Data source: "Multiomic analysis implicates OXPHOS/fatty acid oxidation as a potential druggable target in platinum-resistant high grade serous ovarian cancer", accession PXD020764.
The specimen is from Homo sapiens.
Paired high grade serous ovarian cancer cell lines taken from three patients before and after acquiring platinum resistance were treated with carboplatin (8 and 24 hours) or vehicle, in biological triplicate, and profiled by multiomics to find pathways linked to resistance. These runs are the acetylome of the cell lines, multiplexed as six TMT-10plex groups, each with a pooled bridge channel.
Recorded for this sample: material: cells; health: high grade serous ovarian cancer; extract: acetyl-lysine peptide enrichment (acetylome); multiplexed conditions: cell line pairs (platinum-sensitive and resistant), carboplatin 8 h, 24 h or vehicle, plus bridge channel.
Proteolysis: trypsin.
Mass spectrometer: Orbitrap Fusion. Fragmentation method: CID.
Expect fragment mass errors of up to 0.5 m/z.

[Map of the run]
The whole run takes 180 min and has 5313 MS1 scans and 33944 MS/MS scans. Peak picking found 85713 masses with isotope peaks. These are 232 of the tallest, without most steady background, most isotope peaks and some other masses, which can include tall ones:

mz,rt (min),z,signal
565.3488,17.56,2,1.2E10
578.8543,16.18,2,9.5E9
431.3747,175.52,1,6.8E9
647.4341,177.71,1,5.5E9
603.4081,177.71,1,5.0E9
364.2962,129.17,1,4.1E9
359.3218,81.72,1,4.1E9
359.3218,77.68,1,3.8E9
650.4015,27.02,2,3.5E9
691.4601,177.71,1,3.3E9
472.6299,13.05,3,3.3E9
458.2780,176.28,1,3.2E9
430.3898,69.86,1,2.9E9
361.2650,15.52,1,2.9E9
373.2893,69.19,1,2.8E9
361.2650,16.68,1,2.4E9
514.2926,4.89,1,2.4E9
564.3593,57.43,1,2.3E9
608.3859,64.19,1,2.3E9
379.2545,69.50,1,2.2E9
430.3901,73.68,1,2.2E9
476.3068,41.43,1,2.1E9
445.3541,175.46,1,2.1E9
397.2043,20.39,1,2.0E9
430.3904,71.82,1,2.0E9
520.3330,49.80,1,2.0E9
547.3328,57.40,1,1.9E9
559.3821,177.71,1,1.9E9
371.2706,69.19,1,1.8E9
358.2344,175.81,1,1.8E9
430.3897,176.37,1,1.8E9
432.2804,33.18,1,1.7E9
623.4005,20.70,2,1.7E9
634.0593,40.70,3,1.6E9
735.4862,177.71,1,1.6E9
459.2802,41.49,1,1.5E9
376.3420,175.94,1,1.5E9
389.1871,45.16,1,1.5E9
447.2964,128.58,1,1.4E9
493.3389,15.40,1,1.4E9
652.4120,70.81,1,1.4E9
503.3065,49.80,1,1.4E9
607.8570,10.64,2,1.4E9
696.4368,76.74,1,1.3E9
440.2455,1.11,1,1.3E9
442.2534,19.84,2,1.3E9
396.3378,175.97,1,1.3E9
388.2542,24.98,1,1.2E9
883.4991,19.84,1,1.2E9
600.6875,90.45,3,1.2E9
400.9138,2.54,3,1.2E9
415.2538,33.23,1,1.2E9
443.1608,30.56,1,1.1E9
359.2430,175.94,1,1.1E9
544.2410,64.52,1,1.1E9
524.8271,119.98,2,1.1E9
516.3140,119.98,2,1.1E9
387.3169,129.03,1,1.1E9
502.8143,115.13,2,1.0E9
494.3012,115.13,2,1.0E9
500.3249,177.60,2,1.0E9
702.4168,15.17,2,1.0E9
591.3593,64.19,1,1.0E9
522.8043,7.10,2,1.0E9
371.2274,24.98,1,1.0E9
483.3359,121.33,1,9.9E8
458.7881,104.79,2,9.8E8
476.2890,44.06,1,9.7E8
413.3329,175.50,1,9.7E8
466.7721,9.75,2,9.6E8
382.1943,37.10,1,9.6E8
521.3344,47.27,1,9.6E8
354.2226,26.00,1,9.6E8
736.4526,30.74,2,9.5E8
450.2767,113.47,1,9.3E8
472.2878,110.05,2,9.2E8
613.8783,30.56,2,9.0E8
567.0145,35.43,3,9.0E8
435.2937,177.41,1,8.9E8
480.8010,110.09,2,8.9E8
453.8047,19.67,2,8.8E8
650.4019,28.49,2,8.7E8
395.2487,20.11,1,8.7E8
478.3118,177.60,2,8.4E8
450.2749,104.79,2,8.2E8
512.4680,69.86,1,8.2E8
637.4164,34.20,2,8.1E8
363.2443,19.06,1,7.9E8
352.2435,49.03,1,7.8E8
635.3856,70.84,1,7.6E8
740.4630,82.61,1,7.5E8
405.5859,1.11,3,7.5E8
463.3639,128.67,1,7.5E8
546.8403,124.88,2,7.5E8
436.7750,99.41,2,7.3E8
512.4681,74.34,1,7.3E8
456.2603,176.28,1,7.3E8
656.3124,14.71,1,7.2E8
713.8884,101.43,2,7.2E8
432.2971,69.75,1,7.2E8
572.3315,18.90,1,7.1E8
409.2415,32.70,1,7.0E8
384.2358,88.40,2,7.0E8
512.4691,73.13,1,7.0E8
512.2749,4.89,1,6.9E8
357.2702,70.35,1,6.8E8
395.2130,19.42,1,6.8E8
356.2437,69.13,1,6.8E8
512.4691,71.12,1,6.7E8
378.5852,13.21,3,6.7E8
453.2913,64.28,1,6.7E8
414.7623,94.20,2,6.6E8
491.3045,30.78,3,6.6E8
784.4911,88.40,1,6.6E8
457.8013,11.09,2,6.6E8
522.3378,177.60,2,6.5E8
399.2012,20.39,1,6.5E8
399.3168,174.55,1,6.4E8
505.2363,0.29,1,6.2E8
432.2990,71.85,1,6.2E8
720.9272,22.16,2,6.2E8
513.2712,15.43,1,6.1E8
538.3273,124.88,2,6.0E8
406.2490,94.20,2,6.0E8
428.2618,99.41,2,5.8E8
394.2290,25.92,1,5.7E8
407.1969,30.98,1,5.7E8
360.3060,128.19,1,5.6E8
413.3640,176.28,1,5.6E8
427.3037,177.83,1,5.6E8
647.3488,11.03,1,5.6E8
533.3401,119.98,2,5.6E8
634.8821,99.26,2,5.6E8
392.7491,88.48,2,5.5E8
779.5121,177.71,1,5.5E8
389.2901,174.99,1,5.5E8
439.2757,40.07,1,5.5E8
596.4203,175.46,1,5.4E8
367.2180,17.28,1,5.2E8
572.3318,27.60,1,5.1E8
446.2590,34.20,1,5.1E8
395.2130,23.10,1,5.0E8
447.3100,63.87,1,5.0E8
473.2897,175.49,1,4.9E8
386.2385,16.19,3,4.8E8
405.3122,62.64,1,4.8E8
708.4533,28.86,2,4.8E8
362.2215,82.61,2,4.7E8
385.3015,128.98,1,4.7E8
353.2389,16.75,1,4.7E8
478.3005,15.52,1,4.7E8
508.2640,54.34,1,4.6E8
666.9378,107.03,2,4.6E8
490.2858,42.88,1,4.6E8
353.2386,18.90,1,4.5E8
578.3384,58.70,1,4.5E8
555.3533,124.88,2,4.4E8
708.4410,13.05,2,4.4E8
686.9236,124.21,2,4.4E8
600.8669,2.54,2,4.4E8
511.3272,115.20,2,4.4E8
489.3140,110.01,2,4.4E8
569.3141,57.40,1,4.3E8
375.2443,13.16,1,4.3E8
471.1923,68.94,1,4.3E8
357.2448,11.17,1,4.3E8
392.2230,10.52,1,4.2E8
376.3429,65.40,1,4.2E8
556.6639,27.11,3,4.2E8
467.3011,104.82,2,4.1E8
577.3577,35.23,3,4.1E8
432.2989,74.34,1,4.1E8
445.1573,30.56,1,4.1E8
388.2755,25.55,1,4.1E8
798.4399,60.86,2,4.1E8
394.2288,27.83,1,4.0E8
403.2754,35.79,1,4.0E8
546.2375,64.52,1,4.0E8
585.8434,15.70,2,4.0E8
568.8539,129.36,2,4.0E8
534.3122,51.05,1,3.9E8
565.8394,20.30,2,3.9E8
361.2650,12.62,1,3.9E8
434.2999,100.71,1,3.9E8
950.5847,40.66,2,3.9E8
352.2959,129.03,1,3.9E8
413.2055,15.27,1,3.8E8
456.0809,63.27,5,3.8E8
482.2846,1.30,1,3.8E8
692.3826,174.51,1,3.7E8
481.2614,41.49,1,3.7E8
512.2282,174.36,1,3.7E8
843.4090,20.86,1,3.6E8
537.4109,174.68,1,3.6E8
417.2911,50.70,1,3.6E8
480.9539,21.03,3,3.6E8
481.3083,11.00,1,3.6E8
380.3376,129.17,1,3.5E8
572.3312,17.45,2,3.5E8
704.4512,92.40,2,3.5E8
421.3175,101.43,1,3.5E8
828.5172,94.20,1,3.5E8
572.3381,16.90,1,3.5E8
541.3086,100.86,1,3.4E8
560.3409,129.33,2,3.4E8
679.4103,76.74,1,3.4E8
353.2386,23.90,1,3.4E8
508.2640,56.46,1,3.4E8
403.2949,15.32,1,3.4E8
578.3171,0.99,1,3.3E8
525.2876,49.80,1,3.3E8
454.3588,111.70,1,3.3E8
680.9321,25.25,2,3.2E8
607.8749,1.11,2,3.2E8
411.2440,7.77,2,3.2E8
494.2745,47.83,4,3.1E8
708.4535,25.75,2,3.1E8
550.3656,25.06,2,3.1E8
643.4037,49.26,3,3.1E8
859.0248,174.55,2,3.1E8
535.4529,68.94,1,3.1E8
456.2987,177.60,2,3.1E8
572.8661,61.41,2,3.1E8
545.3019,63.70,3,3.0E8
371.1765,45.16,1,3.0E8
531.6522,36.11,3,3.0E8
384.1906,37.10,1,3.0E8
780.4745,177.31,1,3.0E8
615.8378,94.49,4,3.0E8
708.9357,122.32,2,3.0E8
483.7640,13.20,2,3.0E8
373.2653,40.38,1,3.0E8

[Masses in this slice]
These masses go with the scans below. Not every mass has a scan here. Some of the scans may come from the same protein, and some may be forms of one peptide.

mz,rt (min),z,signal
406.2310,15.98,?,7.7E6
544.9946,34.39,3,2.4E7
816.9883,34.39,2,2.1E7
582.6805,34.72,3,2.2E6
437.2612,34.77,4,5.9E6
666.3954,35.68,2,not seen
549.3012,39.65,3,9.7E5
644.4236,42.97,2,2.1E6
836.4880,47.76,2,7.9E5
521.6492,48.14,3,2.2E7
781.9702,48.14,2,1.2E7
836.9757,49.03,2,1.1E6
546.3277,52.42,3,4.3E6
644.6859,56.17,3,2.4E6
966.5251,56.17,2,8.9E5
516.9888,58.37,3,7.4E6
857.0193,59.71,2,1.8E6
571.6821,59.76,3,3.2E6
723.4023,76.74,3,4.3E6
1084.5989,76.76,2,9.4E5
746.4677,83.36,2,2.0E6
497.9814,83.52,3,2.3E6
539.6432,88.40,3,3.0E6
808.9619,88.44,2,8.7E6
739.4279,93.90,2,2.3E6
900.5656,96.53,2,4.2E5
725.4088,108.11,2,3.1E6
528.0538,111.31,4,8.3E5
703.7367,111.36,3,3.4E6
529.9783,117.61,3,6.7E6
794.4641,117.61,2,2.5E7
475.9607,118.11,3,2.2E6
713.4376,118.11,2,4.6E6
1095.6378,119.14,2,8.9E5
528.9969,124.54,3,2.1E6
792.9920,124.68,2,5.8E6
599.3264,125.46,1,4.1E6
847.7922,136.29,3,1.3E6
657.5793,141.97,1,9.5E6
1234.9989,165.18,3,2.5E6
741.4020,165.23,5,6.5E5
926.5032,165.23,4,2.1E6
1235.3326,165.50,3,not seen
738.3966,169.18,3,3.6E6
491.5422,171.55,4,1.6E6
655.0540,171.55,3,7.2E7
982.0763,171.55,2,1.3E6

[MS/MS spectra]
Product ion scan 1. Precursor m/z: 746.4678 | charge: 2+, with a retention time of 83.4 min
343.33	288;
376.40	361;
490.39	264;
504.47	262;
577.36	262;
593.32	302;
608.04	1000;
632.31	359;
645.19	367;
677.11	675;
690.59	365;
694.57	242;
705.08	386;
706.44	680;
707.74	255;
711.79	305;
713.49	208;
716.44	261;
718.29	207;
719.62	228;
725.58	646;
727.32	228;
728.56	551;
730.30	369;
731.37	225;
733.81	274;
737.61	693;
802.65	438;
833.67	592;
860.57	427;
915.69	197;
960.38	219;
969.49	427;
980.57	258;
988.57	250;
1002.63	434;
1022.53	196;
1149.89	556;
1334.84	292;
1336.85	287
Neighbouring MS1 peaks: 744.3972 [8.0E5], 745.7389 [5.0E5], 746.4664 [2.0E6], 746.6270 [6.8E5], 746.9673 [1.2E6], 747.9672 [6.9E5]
Match: [+229.1629]-LFSLK[+42.0106]QQK[+229.1629]
Confidence in the match: 99%
Protein: NEDD8-conjugating enzyme Ubc12 (UBE2M, P61081)
Ion assignments: 376.40: y1; 504.47: y2; 632.31: y3; 802.65: y4; 915.69: y5; 1002.63: y6; 1149.89: y7; 343.33: b1; 490.39: b2; 577.36: b3; 690.59: b4; 860.57: b5; 988.57: b6; 737.61: parent-H2O(2+)

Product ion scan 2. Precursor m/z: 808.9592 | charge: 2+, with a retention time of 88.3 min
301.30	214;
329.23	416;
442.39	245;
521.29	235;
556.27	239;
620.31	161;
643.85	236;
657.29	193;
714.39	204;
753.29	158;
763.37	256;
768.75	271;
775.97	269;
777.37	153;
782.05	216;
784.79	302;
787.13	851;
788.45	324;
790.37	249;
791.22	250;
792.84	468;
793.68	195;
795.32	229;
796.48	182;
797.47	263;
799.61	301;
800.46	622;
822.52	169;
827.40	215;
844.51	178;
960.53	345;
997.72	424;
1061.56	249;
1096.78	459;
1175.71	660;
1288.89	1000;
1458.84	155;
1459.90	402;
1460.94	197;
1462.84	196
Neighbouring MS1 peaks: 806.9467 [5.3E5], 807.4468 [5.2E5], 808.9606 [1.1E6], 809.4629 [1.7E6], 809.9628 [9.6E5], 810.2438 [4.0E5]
Match: [+229.1629]-VINTGIK[+42.0106]VWC[+57.0215]R
Confidence in the match: 99%
Protein: RNA cytosine C(5)-methyltransferase NSUN2 (NSUN2, Q08J23)
Ion assignments: 521.29: y3; 620.31: y4; 790.37: y5; 960.53: y7; 1061.56: y8; 1175.71: y9; 1288.89: y10; 329.23: b1; 442.39: b2; 556.27: b3; 657.29: b4; 714.39: b5; 827.40: b6; 997.72: b7; 1096.78: b8; 301.30: a1

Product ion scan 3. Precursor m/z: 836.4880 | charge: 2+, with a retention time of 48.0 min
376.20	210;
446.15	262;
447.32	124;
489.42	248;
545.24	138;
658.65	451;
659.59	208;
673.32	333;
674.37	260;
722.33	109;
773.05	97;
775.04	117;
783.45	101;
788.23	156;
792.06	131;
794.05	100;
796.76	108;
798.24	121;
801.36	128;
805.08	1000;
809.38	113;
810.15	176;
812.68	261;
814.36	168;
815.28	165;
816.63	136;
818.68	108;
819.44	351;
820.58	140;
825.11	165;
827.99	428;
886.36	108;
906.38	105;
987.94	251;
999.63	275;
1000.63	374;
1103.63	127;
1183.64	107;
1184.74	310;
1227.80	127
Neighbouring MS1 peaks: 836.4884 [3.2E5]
Match: [+229.1629]-TDVQPGK[+42.0106]ADLK[+229.1629]
Confidence in the match: 99%
Protein: Transcription factor SOX-9 (SOX9, P48436)
Ion assignments: 376.20: y1; 489.42: y2; 999.63: y7; 446.15: b2; 545.24: b3; 673.32: b4; 1183.64: b9; 809.38: b6-H2O

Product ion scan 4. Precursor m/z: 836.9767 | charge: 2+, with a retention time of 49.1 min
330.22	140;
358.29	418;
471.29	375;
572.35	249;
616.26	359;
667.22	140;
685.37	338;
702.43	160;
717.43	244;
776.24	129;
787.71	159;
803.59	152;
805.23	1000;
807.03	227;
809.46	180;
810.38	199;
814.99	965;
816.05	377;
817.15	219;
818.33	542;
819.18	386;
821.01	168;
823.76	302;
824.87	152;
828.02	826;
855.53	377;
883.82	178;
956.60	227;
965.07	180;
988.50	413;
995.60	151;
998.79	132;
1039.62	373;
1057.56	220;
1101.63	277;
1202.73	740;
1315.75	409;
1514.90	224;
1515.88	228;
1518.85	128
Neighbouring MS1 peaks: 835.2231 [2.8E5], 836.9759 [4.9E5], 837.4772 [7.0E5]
Match: [+229.1629]-QITLK[+42.0106]TTPASGER
Confidence in the match: 99%
Protein: Nucleoprotein TPR (TPR, P12270)
Ion assignments: 616.26: y6; 717.43: y7; 818.33: y8; 988.50: y9; 1101.63: y10; 1202.73: y11; 1315.75: y12; 358.29: b1; 471.29: b2; 572.35: b3; 685.37: b4; 855.53: b5; 956.60: b6; 1057.56: b7; 1039.62: b7-H2O; 330.22: a1; 828.02: parent-H2O(2+)

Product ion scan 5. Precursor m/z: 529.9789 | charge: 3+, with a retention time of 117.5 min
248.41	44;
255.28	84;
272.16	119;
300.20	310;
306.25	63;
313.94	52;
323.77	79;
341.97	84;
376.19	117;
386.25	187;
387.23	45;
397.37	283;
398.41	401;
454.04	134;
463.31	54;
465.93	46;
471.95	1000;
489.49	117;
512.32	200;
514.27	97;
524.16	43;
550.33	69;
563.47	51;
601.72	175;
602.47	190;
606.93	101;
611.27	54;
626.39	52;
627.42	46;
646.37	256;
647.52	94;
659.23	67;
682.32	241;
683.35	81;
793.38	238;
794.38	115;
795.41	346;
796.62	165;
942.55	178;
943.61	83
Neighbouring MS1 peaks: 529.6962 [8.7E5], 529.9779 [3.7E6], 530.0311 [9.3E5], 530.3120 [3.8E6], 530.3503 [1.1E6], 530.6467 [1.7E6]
Match: [+229.1629]-PINGAIFIFNPR
Confidence in the match: 99%
Protein: Pre-mRNA-processing-splicing factor 8 (PRPF8, Q6P2Q9)
Ion assignments: 272.16: y2; 386.25: y3; 646.37: y5; 323.77: y5(2+); 793.38: y6; 397.37: y6(2+); 454.04: y7(2+); 489.49: y8(2+); 611.27: b4; 306.25: b4(2+); 682.32: b5; 795.41: b6; 398.41: b6(2+); 942.55: b7; 471.95: b7(2+); 601.72: b9(2+); 524.16: parent-H2O(3+); 387.23: y3+i; 647.52: y5+i; 683.35: b5+i; 794.38: y6+i; 943.61: b7+i

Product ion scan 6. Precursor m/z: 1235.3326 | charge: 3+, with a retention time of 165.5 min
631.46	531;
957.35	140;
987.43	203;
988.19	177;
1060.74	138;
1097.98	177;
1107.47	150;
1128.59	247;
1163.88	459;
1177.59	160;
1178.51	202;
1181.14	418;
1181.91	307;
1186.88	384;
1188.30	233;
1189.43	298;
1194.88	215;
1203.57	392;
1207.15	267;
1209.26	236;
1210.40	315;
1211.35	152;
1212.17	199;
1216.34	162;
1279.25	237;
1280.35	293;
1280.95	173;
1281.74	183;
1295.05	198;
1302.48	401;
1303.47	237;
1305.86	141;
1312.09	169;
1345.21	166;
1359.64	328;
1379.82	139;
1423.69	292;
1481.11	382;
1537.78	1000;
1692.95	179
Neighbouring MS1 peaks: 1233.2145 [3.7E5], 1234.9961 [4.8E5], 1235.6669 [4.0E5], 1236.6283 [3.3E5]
Match: [+229.1629]-RVYGSFLVN[+0.9840]PESGYNVSLLYDLENLPASK[+229.1629]
Confidence in the match: 20%
Other candidates: [+229.1629]-RVYGSFLVNPESGYN[+0.9840]VSLLYDLENLPASK[+229.1629] (15%); [+229.1629]-RVYGSFLVNPESGYNVSLLYDLEN[+0.9840]LPASK[+229.1629] (10%); none of these (55%)
The site of the modification is ambiguous.
Protein: Actin-related protein 2/3 complex subunit 2 (ARPC2, O15144), if the peptide is right
Ion assignments for the leading candidate: 631.46: y4; 987.43: y7; 957.35: b15(2+); 1107.47: b18(2+); 1163.88: b19(2+); 1302.48: b21(2+); 1359.64: b22(2+); 1423.69: b23(2+); 1481.11: b24(2+); 1537.78: b25(2+)

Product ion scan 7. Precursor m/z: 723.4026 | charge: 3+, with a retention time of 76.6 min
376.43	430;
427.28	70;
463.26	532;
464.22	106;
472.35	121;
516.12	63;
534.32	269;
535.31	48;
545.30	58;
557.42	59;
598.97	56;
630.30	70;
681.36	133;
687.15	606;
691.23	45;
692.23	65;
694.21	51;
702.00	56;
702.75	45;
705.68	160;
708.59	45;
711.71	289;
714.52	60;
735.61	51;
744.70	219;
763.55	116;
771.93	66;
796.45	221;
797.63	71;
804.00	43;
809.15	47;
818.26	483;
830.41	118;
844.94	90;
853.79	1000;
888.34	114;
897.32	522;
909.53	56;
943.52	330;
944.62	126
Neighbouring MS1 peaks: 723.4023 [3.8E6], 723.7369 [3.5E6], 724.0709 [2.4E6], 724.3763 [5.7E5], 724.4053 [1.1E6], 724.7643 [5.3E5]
Match: [+229.1629]-SQNTK[+42.0106]ISTQLDFASK[+229.1629]
Confidence in the match: 99%
Protein: Nucleoprotein TPR (TPR, P12270)
Ion assignments: 376.43: y1; 463.26: y2; 534.32: y3; 681.36: y4; 796.45: y5; 909.53: y6; 830.41: b5; 943.52: b6; 472.35: b6(2+); 630.30: b9(2+); 687.15: b10(2+); 744.70: b11(2+); 818.26: b12(2+); 853.79: b13(2+); 897.32: b14(2+); 427.28: b2-H2O; 557.42: b8-H2O(2+); 844.94: b13-NH3(2+) or b13-H2O(2+); 464.22: y2+i; 535.31: y3+i; 797.63: y5+i; 944.62: b6+i

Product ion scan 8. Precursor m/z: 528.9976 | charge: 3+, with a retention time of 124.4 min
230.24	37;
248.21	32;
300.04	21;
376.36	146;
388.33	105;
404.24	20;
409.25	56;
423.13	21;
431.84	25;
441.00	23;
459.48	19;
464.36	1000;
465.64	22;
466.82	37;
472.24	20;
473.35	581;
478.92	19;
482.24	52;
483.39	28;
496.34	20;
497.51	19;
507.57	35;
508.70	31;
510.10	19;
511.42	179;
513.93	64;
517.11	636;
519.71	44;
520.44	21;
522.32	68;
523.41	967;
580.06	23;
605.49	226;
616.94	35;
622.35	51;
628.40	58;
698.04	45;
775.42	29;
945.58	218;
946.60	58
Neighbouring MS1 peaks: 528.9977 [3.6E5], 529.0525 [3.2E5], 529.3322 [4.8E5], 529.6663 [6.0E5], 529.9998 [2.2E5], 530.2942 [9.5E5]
Match: [+229.1629]-VTVVFSTVFK[+229.1629]
Confidence in the match: 99%
Protein: Actin-related protein 2/3 complex subunit 2 (ARPC2, O15144)
Ion assignments: 376.36: y1; 523.41: y2; 622.35: y3; 628.40: b4; 775.42: b5; 388.33: b5(2+); 431.84: b6(2+); 482.24: b7(2+); 605.49: b9(2+); 511.42: b3-H2O; 945.58: b7-H2O; 473.35: b7-H2O(2+); 946.60: b7-H2O+i

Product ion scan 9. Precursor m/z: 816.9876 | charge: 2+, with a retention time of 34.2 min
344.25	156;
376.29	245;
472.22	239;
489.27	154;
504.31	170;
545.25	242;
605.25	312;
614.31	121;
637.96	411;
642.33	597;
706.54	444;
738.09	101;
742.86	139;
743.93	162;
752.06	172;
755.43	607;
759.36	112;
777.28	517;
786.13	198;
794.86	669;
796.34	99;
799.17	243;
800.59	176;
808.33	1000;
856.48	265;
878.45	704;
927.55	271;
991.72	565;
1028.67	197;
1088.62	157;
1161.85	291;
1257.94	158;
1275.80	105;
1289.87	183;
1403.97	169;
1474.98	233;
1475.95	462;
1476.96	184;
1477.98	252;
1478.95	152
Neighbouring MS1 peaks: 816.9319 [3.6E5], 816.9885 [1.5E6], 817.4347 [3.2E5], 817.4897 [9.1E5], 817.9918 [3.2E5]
Match: [+229.1629]-NQK[+42.0106]LTATTQK[+229.1629]
Confidence in the match: 99%
Protein: Nucleoprotein TPR (TPR, P12270)
Ion assignments: 376.29: y1; 504.31: y2; 605.25: y3; 706.54: y4; 777.28: y5; 878.45: y6; 991.72: y7; 1161.85: y8; 1289.87: y9; 344.25: b1; 472.22: b2; 642.33: b3; 755.43: b4; 856.48: b5; 927.55: b6; 1028.67: b7; 1257.94: b9; 759.36: y5-H2O; 614.31: a3; 808.33: parent-H2O(2+)

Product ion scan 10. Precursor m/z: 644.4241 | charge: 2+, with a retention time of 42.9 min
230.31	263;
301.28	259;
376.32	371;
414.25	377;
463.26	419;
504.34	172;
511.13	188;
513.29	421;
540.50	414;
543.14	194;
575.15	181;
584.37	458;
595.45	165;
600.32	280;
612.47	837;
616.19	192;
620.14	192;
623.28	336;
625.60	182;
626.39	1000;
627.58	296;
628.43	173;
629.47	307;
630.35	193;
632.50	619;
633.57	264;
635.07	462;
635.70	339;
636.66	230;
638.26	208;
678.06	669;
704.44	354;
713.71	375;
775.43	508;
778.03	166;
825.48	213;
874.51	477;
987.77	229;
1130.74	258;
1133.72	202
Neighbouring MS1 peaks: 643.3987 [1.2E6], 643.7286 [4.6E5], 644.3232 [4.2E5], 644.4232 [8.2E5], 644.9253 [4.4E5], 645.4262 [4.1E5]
Match: [+229.1629]-AIVAAK[+42.0106]SK[+229.1629]
Confidence in the match: 99%
Protein: Nucleoprotein TPR (TPR, P12270)
Ion assignments: 376.32: y1; 463.26: y2; 704.44: y4; 775.43: y5; 874.51: y6; 987.77: y7; 301.28: b1; 414.25: b2; 513.29: b3; 584.37: b4; 825.48: b6; 635.07: parent-H2O(2+)

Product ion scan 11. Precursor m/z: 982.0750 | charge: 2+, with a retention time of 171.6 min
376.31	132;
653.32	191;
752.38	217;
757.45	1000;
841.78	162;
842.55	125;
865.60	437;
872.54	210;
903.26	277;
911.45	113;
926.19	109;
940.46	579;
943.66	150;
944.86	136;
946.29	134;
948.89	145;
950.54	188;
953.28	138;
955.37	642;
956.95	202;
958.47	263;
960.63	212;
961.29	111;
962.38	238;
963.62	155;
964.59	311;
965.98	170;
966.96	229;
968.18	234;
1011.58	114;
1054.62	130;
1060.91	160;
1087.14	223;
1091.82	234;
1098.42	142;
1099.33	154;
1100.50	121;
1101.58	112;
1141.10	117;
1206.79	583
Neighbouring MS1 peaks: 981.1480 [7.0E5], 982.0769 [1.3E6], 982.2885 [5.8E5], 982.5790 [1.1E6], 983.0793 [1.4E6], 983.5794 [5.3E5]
Match: [+229.1629]-FFEVILIDPFHK[+229.1629]
Confidence in the match: 99%
Protein: Large ribosomal subunit protein eL15 (RPL15, P61313)
Ion assignments: 376.31: y1; 757.45: y4; 872.54: y5; 653.32: b3; 752.38: b4; 865.60: b5; 1091.82: b7; 1206.79: b8; 960.63: b6-H2O

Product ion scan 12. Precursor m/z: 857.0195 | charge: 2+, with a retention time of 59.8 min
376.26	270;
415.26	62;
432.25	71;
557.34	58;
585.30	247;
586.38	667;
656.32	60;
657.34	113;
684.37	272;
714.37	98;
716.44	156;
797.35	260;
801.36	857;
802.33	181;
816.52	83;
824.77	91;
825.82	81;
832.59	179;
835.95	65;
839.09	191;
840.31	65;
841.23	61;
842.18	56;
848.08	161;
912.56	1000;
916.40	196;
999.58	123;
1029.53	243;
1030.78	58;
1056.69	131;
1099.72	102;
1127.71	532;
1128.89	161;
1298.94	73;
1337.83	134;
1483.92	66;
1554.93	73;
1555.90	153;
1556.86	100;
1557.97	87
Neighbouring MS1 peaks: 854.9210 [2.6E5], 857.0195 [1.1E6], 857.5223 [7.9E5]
Match: [+229.1629]-GQK[+42.0106]VLDSGAPIK[+229.1629]
Confidence in the match: 99%
Protein: ATP synthase F(1) complex subunit beta, mitochondrial (ATP5F1B, P06576)
Ion assignments: 376.26: y1; 586.38: y3; 657.34: y4; 714.37: y5; 801.36: y6; 916.40: y7; 1029.53: y8; 1298.94: y10; 415.26: b2; 585.30: b3; 684.37: b4; 797.35: b5; 912.56: b6; 999.58: b7; 1056.69: b8; 1127.71: b9; 1337.83: b11; 557.34: a3; 656.32: a4; 848.08: parent-H2O(2+); 802.33: y6+i; 1128.89: b9+i

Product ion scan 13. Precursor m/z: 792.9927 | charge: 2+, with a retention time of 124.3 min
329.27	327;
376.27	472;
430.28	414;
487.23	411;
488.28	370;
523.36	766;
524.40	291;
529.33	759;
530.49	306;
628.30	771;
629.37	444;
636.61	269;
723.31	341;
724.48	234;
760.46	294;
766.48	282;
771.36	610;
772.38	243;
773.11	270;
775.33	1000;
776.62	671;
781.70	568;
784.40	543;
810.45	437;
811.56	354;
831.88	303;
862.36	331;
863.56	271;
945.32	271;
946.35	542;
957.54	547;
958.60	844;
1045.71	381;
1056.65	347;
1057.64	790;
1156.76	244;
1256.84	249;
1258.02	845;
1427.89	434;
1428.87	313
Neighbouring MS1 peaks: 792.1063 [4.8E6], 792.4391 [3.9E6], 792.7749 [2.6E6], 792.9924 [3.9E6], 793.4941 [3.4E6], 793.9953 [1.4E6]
Same neutral mass as scan 8, at another charge and at about the same time. Recurring here: that scan's b4, b5, y1 and y2.
Match: [+229.1629]-VTVVFSTVFK[+229.1629]
Confidence in the match: 99%
Protein: Actin-related protein 2/3 complex subunit 2 (ARPC2, O15144)
Ion assignments: 376.27: y1; 523.36: y2; 723.31: y4; 810.45: y5; 957.54: y6; 1056.65: y7; 1256.84: y9; 329.27: b1; 430.28: b2; 529.33: b3; 628.30: b4; 775.33: b5; 862.36: b6; 524.40: y2+i; 530.49: b3+i

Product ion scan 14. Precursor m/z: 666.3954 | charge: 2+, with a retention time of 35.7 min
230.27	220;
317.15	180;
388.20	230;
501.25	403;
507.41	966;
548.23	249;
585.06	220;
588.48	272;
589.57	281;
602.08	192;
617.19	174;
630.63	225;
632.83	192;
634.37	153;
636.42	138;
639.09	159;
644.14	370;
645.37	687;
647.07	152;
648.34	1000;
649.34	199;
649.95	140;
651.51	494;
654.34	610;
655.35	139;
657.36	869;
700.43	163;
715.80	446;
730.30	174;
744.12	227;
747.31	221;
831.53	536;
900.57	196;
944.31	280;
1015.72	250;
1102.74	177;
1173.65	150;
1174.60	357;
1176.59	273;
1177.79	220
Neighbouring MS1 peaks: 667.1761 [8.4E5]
Match: [+229.1629]-SAISAAK[+42.0106]TGVR
Confidence in the match: 99%
Protein: Nucleolar and spindle-associated protein 1 (NUSAP1, Q9BXS6)
Ion assignments: 831.53: y8; 944.31: y9; 1015.72: y10; 317.15: b1; 388.20: b2; 501.25: b3; 588.48: b4; 730.30: b6; 900.57: b7; 657.36: parent-H2O(2+)

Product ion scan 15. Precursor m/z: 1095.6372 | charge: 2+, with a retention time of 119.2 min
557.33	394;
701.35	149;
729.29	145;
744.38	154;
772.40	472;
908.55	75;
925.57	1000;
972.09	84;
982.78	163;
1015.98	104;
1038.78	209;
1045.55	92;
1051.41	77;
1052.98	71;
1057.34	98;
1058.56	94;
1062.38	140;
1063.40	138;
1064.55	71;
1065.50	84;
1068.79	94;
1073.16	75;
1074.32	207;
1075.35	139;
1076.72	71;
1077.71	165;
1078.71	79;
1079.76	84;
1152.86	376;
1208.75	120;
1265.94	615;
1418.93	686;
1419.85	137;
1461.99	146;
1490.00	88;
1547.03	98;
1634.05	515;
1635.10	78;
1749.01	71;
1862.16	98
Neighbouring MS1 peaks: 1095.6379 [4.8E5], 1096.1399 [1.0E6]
Match: [+229.1629]-VLDSGAPIK[+42.0106]IPVGPETLGR
Confidence in the match: 99%
Protein: ATP synthase F(1) complex subunit beta, mitochondrial (ATP5F1B, P06576)
Ion assignments: 729.29: y7; 925.57: y9; 1038.78: y10; 1208.75: y11; 1418.93: y13; 1490.00: y14; 1547.03: y15; 1634.05: y16; 1749.01: y17; 1862.16: y18; 557.33: b3; 701.35: b5; 772.40: b6; 982.78: b8; 1152.86: b9; 1265.94: b10; 1461.99: b12; 908.55: y9-NH3; 744.38: a6; 1419.85: y13+i; 1635.10: y16+i

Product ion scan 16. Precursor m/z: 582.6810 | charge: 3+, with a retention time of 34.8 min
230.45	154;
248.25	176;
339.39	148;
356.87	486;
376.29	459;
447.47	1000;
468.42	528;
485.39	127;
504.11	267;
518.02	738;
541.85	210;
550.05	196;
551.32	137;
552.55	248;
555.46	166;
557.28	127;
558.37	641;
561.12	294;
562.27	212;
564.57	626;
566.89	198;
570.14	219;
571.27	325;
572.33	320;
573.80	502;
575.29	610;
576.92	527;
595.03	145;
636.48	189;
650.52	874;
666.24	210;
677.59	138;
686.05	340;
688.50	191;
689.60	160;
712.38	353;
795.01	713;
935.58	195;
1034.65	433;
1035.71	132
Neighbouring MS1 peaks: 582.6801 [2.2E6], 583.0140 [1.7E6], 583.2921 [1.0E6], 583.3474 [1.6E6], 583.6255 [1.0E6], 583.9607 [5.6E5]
Match: [+229.1629]-RC[+57.0215]YLLVHQAK[+229.1629]
Confidence in the match: 99%
Protein: RNA cytosine C(5)-methyltransferase NSUN2 (NSUN2, Q08J23)
Ion assignments: 376.29: y1; 447.47: y2; 575.29: y3; 712.38: y4; 356.87: y4(2+); 935.58: b5; 468.42: b5(2+); 1034.65: b6; 518.02: b6(2+); 650.52: b8(2+); 686.05: b9(2+); 557.28: y3-H2O; 576.92: parent-H2O(3+); 1035.71: b6+i

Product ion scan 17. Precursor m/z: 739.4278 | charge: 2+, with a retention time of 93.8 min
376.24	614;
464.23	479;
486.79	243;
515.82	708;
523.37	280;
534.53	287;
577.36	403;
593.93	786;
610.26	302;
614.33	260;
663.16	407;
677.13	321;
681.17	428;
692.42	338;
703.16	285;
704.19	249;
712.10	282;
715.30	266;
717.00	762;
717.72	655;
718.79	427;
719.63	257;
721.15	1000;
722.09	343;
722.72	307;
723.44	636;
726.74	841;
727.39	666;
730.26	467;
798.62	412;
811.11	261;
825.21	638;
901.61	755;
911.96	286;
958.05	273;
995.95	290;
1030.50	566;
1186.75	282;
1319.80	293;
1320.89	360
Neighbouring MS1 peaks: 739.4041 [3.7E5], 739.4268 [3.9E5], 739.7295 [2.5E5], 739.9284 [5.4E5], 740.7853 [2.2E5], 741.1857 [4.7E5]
Match: [+229.1629]-SFLGYASFK[+229.1629]
Confidence in the match: 99%
Protein: Inositol polyphosphate 4-phosphatase type II (INPP4B, O15327)
Ion assignments: 376.24: y1; 523.37: y2; 610.26: y3; 681.17: y4; 901.61: y6; 464.23: b2; 577.36: b3; 730.26: parent-H2O(2+)

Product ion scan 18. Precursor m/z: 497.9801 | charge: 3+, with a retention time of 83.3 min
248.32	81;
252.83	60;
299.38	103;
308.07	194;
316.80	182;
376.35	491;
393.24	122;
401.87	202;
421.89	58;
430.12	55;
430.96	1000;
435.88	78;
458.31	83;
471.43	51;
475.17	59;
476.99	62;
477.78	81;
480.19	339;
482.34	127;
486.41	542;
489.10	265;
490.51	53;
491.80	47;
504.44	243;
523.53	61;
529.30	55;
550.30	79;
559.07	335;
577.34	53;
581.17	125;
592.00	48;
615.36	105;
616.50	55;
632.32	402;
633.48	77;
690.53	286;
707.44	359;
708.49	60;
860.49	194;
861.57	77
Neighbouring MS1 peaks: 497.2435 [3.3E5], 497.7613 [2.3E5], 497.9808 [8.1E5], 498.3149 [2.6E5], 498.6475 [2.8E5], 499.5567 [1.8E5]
Same neutral mass as scan 1, in a different charge state and at about the same time. The peaks in common include scan 1's b2, b3, b4, b5, y1, y2 and y3.
Match: [+229.1629]-LFSLK[+42.0106]QQK[+229.1629]
Confidence in the match: 98%
Protein: NEDD8-conjugating enzyme Ubc12 (UBE2M, P61081)
Ion assignments: 376.35: y1; 504.44: y2; 252.83: y2(2+); 632.32: y3; 316.80: y3(2+); 401.87: y4(2+); 458.31: y5(2+); 490.51: b2; 577.34: b3; 690.53: b4; 860.49: b5; 430.96: b5(2+); 559.07: b7(2+); 486.41: y2-H2O; 615.36: y3-NH3; 421.89: b5-H2O(2+); 616.50: y3-NH3+i; 633.48: y3+i; 861.57: b5+i

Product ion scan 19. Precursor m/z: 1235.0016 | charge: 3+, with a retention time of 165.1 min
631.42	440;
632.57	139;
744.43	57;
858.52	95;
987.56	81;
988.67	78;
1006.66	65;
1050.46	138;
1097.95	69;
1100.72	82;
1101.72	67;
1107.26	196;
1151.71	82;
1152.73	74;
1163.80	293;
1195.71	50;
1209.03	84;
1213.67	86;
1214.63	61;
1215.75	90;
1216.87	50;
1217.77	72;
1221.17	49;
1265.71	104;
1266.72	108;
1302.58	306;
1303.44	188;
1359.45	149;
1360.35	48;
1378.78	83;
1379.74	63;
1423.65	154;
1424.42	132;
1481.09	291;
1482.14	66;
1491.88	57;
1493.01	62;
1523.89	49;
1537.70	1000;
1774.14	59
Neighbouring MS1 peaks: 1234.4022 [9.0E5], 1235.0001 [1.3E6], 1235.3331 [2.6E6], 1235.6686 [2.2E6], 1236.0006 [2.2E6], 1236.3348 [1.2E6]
Match: [+229.1629]-RVYGSFLVNPESGYNVSLLYDLENLPASK[+229.1629]
Confidence in the match: 90%
Protein: Actin-related protein 2/3 complex subunit 2 (ARPC2, O15144)
Ion assignments: 631.42: y4; 744.43: y5; 858.52: y6; 987.56: y7; 1100.72: y8; 1215.75: y9; 1378.78: y10; 1151.71: b8; 1265.71: b9; 1006.66: b16(2+); 1050.46: b17(2+); 1302.58: b21(2+); 1423.65: b23(2+); 632.57: y4+i; 1101.72: y8+i; 1152.73: b8+i; 1216.87: y9+i; 1379.74: y10+i

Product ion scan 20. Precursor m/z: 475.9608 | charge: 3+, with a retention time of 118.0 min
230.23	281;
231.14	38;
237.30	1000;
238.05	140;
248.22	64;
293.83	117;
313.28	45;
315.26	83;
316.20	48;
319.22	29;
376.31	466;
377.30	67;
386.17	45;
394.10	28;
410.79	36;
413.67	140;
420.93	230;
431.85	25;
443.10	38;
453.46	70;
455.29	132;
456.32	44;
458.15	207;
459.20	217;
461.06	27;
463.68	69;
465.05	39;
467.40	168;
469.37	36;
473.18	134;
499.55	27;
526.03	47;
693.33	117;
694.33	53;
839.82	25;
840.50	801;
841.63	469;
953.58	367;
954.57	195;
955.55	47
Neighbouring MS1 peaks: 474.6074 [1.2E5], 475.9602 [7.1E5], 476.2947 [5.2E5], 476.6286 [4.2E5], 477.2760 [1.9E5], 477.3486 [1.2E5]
Match: [+229.1629]-SPSEPLIPK[+229.1629]
Confidence in the match: 85%
Other candidates: none of these (15%)
Protein: Cell division control protein 6 homolog (CDC6, Q99741)
Ion assignments: 376.31: y1; 237.30: y2(2+); 293.83: y3(2+); 840.50: b6; 420.93: b6(2+); 953.58: b7; 526.03: b8(2+); 455.29: y2-H2O; 386.17: a2; 473.18: y2 or a3; 377.30: y1+i; 841.63: b6+i; 954.57: b7+i

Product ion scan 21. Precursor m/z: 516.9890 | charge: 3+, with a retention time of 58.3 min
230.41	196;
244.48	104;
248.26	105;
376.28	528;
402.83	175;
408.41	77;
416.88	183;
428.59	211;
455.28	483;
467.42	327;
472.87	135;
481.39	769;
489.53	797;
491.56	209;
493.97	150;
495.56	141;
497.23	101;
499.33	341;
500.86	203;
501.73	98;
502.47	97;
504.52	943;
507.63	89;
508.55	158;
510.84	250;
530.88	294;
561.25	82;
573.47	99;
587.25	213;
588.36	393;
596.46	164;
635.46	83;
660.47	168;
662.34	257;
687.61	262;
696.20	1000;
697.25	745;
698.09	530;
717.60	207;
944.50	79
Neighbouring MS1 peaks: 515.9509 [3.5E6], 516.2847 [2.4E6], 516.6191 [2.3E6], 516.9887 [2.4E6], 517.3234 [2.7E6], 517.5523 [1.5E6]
Match: [+229.1629]-REFK[+42.0106]EVLK[+229.1629]
Confidence in the match: 99%
Protein: Ubiquitin-conjugating enzyme E2 K (UBE2K, P61086)
Ion assignments: 376.28: y1; 489.53: y2; 588.36: y3; 717.60: y4; 662.34: b3; 416.88: b4(2+); 481.39: b5(2+); 530.88: b6(2+); 587.25: b7(2+); 573.47: y7-H2O(2+); 497.23: b2-H2O; 944.50: b5-NH3

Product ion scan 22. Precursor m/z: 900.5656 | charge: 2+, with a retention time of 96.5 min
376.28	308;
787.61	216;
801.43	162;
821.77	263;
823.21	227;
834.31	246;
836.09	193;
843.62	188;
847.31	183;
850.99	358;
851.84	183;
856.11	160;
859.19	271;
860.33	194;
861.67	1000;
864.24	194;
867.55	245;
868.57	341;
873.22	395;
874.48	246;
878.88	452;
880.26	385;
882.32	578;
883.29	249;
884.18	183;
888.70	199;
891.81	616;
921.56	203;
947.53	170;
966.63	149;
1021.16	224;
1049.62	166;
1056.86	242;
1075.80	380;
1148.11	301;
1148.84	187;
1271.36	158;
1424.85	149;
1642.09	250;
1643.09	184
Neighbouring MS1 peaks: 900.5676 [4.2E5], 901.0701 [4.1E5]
Match: [+229.1629]-RVVGVLLGSWQK[+229.1629]
Confidence in the match: 90%
Protein: 26S proteasome non-ATPase regulatory subunit 7 (PSMD7, P51665)
Ion assignments: 376.28: y1; 834.31: y5; 947.53: y6; 966.63: b7; 1424.85: b11; 891.81: parent-H2O(2+)

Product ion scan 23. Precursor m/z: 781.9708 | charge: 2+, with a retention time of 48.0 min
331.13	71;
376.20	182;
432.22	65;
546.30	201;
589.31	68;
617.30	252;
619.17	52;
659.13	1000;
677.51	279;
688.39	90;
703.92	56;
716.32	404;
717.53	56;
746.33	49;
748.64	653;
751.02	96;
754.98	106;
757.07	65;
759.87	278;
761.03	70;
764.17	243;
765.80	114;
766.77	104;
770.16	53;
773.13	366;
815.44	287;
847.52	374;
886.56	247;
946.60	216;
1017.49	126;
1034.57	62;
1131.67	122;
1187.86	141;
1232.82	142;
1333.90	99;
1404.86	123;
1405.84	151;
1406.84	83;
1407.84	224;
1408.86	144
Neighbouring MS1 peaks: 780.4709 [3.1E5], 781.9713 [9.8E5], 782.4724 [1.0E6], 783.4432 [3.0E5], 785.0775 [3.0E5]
Match: [+229.1629]-TTGQVVAMK[+42.0106]K[+229.1629]
Confidence in the match: 99%
Protein: Cyclin-dependent kinase 1 (CDK1, P06493)
Ion assignments: 376.20: y1; 546.30: y2; 677.51: y3; 748.64: y4; 847.52: y5; 946.60: y6; 1131.67: y8; 1232.82: y9; 331.13: b1; 432.22: b2; 617.30: b4; 716.32: b5; 815.44: b6; 886.56: b7; 1017.49: b8; 1187.86: b9; 589.31: a4; 688.39: a5; 773.13: parent-H2O(2+)

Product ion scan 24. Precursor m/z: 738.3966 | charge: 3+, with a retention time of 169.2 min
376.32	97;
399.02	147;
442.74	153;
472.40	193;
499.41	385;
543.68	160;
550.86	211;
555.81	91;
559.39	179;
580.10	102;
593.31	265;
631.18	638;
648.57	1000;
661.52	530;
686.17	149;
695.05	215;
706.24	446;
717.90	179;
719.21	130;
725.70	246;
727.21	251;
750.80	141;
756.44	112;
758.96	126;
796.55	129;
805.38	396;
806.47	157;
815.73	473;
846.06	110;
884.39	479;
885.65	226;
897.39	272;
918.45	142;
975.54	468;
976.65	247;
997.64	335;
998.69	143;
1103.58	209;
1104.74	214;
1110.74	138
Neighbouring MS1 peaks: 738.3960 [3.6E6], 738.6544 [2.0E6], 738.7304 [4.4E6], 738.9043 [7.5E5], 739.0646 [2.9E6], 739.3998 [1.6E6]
Match: [+229.1629]-SYLYQILQGIVFC[+57.0215]HSR
Confidence in the match: 99%
Protein: Cyclin-dependent kinase 1 (CDK1, P06493)
Ion assignments: 399.02: y3; 559.39: y4; 706.24: y5; 805.38: y6; 918.45: y7; 975.54: y8; 1103.58: y9; 593.31: b3; 756.44: b4; 884.39: b5; 997.64: b6; 499.41: b6(2+); 1110.74: b7; 648.57: b9(2+); 806.47: y6+i; 998.69: b6+i

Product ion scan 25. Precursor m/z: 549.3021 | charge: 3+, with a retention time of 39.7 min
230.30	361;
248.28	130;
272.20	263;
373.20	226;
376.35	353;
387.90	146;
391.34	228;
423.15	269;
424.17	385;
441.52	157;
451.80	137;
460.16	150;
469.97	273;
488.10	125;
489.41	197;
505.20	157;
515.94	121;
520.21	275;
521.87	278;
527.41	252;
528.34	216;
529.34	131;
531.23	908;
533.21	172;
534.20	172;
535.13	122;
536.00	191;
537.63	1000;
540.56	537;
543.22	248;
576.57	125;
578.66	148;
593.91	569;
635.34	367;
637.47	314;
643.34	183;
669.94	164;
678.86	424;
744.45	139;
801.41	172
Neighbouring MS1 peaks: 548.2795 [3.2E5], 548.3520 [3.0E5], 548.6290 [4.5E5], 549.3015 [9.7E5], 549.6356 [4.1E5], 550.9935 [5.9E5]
Match: [+229.1629]-VTAAAMAGNK[+42.0106]STPR
Confidence in the match: 99%
Protein: Nucleoprotein TPR (TPR, P12270)
Ion assignments: 272.20: y2; 373.20: y3; 460.16: y4; 744.45: y6; 801.41: y7; 537.63: y10(2+); 643.34: b5; 423.15: b7(2+); 451.80: b8(2+); 593.91: b10(2+); 637.47: b11(2+); 678.86: b12-H2O(2+)

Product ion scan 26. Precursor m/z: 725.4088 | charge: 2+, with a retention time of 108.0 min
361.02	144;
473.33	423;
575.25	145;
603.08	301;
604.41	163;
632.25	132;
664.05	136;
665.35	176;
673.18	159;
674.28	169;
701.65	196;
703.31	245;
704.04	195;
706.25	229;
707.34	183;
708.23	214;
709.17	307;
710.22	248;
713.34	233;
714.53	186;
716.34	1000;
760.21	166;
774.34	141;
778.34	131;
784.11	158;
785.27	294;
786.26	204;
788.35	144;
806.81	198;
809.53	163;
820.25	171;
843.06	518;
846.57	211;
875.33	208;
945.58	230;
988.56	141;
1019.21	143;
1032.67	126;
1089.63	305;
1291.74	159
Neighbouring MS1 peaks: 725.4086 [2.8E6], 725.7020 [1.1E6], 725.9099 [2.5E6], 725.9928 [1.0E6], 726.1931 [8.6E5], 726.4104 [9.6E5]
Match: [+229.1629]-MTLTGIVSWGR
Confidence in the match: 99%
Protein: Urokinase-type plasminogen activator (PLAU, P00749)
Ion assignments: 604.41: y5; 774.34: y7; 875.33: y8; 988.56: y9; 1089.63: y10; 361.02: b1; 575.25: b3; 846.57: b6; 945.58: b7; 1032.67: b8; 716.34: parent-H2O(2+)

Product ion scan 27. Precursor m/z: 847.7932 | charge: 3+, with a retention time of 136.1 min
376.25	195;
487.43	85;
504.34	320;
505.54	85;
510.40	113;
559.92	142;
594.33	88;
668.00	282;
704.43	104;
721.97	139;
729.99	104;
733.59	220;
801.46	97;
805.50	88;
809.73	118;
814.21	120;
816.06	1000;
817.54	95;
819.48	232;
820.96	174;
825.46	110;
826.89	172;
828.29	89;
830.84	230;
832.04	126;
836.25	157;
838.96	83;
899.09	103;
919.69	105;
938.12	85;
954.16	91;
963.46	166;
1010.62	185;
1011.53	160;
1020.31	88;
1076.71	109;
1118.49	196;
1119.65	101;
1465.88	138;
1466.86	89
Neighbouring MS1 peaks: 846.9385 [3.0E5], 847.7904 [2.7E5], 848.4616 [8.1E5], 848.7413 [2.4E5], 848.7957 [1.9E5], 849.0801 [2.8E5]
Match: [+229.1629]-DADVQNFVSFISK[+42.0106]DSIQK[+229.1629]
Confidence in the match: 90%
Protein: Enoyl-CoA delta isomerase 1, mitochondrial (ECI1, P42126)
Ion assignments: 376.25: y1; 504.34: y2; 704.43: y4; 819.48: y5; 1076.71: y7; 510.40: b7(2+); 1118.49: b8; 559.92: b8(2+); 1465.88: b11; 733.59: b11(2+); 919.69: b14(2+); 963.46: b15(2+); 801.46: y5-H2O; 594.33: b9-H2O(2+); 668.00: b10-H2O(2+); 954.16: b15-H2O(2+); 1010.62: b16-H2O(2+); 505.54: y2+i; 1119.65: b8+i; 1466.86: b11+i

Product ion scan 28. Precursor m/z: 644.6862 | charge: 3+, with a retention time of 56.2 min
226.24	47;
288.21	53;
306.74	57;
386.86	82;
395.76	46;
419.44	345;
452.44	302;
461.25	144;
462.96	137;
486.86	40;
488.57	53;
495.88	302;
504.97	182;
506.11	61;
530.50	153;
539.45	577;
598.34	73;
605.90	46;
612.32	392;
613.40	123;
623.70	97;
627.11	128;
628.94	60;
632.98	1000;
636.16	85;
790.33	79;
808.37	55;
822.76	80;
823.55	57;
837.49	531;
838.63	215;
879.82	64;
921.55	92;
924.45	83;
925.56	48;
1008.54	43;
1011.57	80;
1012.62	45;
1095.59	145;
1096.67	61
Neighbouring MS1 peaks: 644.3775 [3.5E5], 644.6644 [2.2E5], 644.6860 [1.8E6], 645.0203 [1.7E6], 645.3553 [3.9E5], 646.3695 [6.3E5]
Match: [+229.1629]-AMSTTSISSPQPGK[+42.0106]LR
Confidence in the match: 99%
Protein: Drebrin-like protein (DBNL, Q9UJU6)
Ion assignments: 288.21: y2; 612.32: y5; 306.74: y5(2+); 837.49: y7; 419.44: y7(2+); 924.45: y8; 462.96: y8(2+); 1011.57: y9; 808.37: b6; 921.55: b7; 461.25: b7(2+); 1008.54: b8; 504.97: b8(2+); 1095.59: b9; 822.76: b14(2+); 790.33: b6-H2O; 495.88: b8-H2O(2+); 539.45: b9-H2O(2+); 613.40: y5+i; 838.63: y7+i; 925.56: y8+i; 1012.62: y9+i; 1096.67: b9+i

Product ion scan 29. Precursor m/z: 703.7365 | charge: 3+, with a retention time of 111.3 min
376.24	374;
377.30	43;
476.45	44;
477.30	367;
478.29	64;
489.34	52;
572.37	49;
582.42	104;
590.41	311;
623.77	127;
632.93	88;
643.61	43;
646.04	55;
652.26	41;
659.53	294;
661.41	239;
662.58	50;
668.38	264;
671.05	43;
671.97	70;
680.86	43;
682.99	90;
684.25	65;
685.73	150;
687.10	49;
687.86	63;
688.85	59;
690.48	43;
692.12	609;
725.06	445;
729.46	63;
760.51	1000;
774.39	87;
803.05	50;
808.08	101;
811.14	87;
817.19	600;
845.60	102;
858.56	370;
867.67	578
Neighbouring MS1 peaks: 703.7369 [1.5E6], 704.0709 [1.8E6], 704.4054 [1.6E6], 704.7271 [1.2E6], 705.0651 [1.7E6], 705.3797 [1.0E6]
Match: [+229.1629]-YAHMINGFTALALTK[+229.1629]
Confidence in the match: 99%
Protein: Adenylosuccinate synthetase isozyme 2 (ADSS2, P30520)
Ion assignments: 376.24: y1; 477.30: y2; 590.41: y3; 661.41: y4; 774.39: y5; 845.60: y6; 582.42: b8(2+); 668.38: b10(2+); 725.06: b11(2+); 760.51: b12(2+); 817.19: b13(2+); 867.67: b14(2+); 572.37: y3-H2O; 659.53: b10-H2O(2+); 808.08: b13-H2O(2+); 623.77: b9-H2O(2+) or y10-H2O(2+); 632.93: b9(2+) or y10(2+); 377.30: y1+i; 478.29: y2+i; 662.58: y4+i

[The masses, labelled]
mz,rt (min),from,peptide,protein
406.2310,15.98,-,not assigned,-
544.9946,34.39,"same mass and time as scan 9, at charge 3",[+229.1629]-NQK[+42.0106]LTATTQK[+229.1629],TPR
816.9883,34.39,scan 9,[+229.1629]-NQK[+42.0106]LTATTQK[+229.1629],TPR
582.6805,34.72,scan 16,[+229.1629]-RC[+57.0215]YLLVHQAK[+229.1629],NSUN2
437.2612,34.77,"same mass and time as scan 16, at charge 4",[+229.1629]-RC[+57.0215]YLLVHQAK[+229.1629],NSUN2
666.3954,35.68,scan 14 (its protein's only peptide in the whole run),[+229.1629]-SAISAAK[+42.0106]TGVR,NUSAP1 (rests on one peptide)
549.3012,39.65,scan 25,[+229.1629]-VTAAAMAGNK[+42.0106]STPR,TPR
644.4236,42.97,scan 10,[+229.1629]-AIVAAK[+42.0106]SK[+229.1629],TPR
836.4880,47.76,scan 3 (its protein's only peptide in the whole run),[+229.1629]-TDVQPGK[+42.0106]ADLK[+229.1629],SOX9 (rests on one peptide)
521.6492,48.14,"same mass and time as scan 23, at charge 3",[+229.1629]-TTGQVVAMK[+42.0106]K[+229.1629],CDK1
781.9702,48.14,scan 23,[+229.1629]-TTGQVVAMK[+42.0106]K[+229.1629],CDK1
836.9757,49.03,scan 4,[+229.1629]-QITLK[+42.0106]TTPASGER,TPR
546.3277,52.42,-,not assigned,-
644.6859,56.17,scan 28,[+229.1629]-AMSTTSISSPQPGK[+42.0106]LR,DBNL
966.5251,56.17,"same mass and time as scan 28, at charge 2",[+229.1629]-AMSTTSISSPQPGK[+42.0106]LR,DBNL
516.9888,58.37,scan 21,[+229.1629]-REFK[+42.0106]EVLK[+229.1629],UBE2K
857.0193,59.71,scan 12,[+229.1629]-GQK[+42.0106]VLDSGAPIK[+229.1629],ATP5F1B
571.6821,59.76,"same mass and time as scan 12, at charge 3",[+229.1629]-GQK[+42.0106]VLDSGAPIK[+229.1629],ATP5F1B
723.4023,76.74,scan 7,[+229.1629]-SQNTK[+42.0106]ISTQLDFASK[+229.1629],TPR
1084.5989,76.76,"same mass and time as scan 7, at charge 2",[+229.1629]-SQNTK[+42.0106]ISTQLDFASK[+229.1629],TPR
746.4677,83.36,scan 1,[+229.1629]-LFSLK[+42.0106]QQK[+229.1629],UBE2M
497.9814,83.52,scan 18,[+229.1629]-LFSLK[+42.0106]QQK[+229.1629],UBE2M
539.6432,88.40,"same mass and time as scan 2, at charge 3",[+229.1629]-VINTGIK[+42.0106]VWC[+57.0215]R,NSUN2
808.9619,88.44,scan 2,[+229.1629]-VINTGIK[+42.0106]VWC[+57.0215]R,NSUN2
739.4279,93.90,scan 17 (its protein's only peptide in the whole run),[+229.1629]-SFLGYASFK[+229.1629],INPP4B (rests on one peptide)
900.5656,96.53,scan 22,[+229.1629]-RVVGVLLGSWQK[+229.1629],PSMD7
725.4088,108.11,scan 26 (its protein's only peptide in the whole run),[+229.1629]-MTLTGIVSWGR,PLAU (rests on one peptide)
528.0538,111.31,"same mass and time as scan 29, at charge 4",[+229.1629]-YAHMINGFTALALTK[+229.1629],ADSS2
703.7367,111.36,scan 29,[+229.1629]-YAHMINGFTALALTK[+229.1629],ADSS2
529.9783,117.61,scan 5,[+229.1629]-PINGAIFIFNPR,PRPF8
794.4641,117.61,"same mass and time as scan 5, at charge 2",[+229.1629]-PINGAIFIFNPR,PRPF8
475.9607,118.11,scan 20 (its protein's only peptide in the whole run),[+229.1629]-SPSEPLIPK[+229.1629],CDC6 (rests on one peptide)
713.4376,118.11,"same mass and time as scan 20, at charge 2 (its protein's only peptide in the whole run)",[+229.1629]-SPSEPLIPK[+229.1629],CDC6 (rests on one peptide)
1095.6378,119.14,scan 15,[+229.1629]-VLDSGAPIK[+42.0106]IPVGPETLGR,ATP5F1B
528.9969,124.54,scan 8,[+229.1629]-VTVVFSTVFK[+229.1629],ARPC2
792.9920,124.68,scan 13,[+229.1629]-VTVVFSTVFK[+229.1629],ARPC2
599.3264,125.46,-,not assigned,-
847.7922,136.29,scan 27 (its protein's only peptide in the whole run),[+229.1629]-DADVQNFVSFISK[+42.0106]DSIQK[+229.1629],ECI1 (rests on one peptide)
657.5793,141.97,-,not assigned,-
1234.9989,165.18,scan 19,[+229.1629]-RVYGSFLVNPESGYNVSLLYDLENLPASK[+229.1629],ARPC2
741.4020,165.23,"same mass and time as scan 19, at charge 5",[+229.1629]-RVYGSFLVNPESGYNVSLLYDLENLPASK[+229.1629],ARPC2
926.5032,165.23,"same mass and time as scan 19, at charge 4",[+229.1629]-RVYGSFLVNPESGYNVSLLYDLENLPASK[+229.1629],ARPC2
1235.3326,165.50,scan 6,[+229.1629]-RVYGSFLVN[+0.9840]PESGYNVSLLYDLENLPASK[+229.1629] (only a guess),"ARPC2, if the peptide is right"
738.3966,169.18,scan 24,[+229.1629]-SYLYQILQGIVFC[+57.0215]HSR,CDK1
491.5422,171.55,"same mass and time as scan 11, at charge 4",[+229.1629]-FFEVILIDPFHK[+229.1629],RPL15
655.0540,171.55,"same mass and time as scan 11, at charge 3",[+229.1629]-FFEVILIDPFHK[+229.1629],RPL15
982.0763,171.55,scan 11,[+229.1629]-FFEVILIDPFHK[+229.1629],RPL15

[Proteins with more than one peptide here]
- Scans 2 and 16: 2 peptides of RNA cytosine C(5)-methyltransferase NSUN2 (NSUN2, Q08J23). These scans cover residues 220-229 and 580-590 of its 767 residues.
- Scans 4, 7, 9, 10 and 25: 5 peptides of Nucleoprotein TPR (TPR, P12270). These scans cover residues 709-723, 746-755, 1556-1563, 1644-1656 and 1681-1694 of its 2363 residues.
- Scans 8, 13 and 19: 2 peptides of Actin-related protein 2/3 complex subunit 2 (ARPC2, O15144). These scans cover residues 78-106 and 161-170 of its 300 residues. Scan 6 may belong here too.
- Scans 12 and 15: 2 peptides of ATP synthase F(1) complex subunit beta, mitochondrial (ATP5F1B, P06576). These scans cover residues 122-143 of its 529 residues.
- Scans 23 and 24: 2 peptides of Cyclin-dependent kinase 1 (CDK1, P06493). These scans cover residues 25-34 and 107-122 of its 297 residues.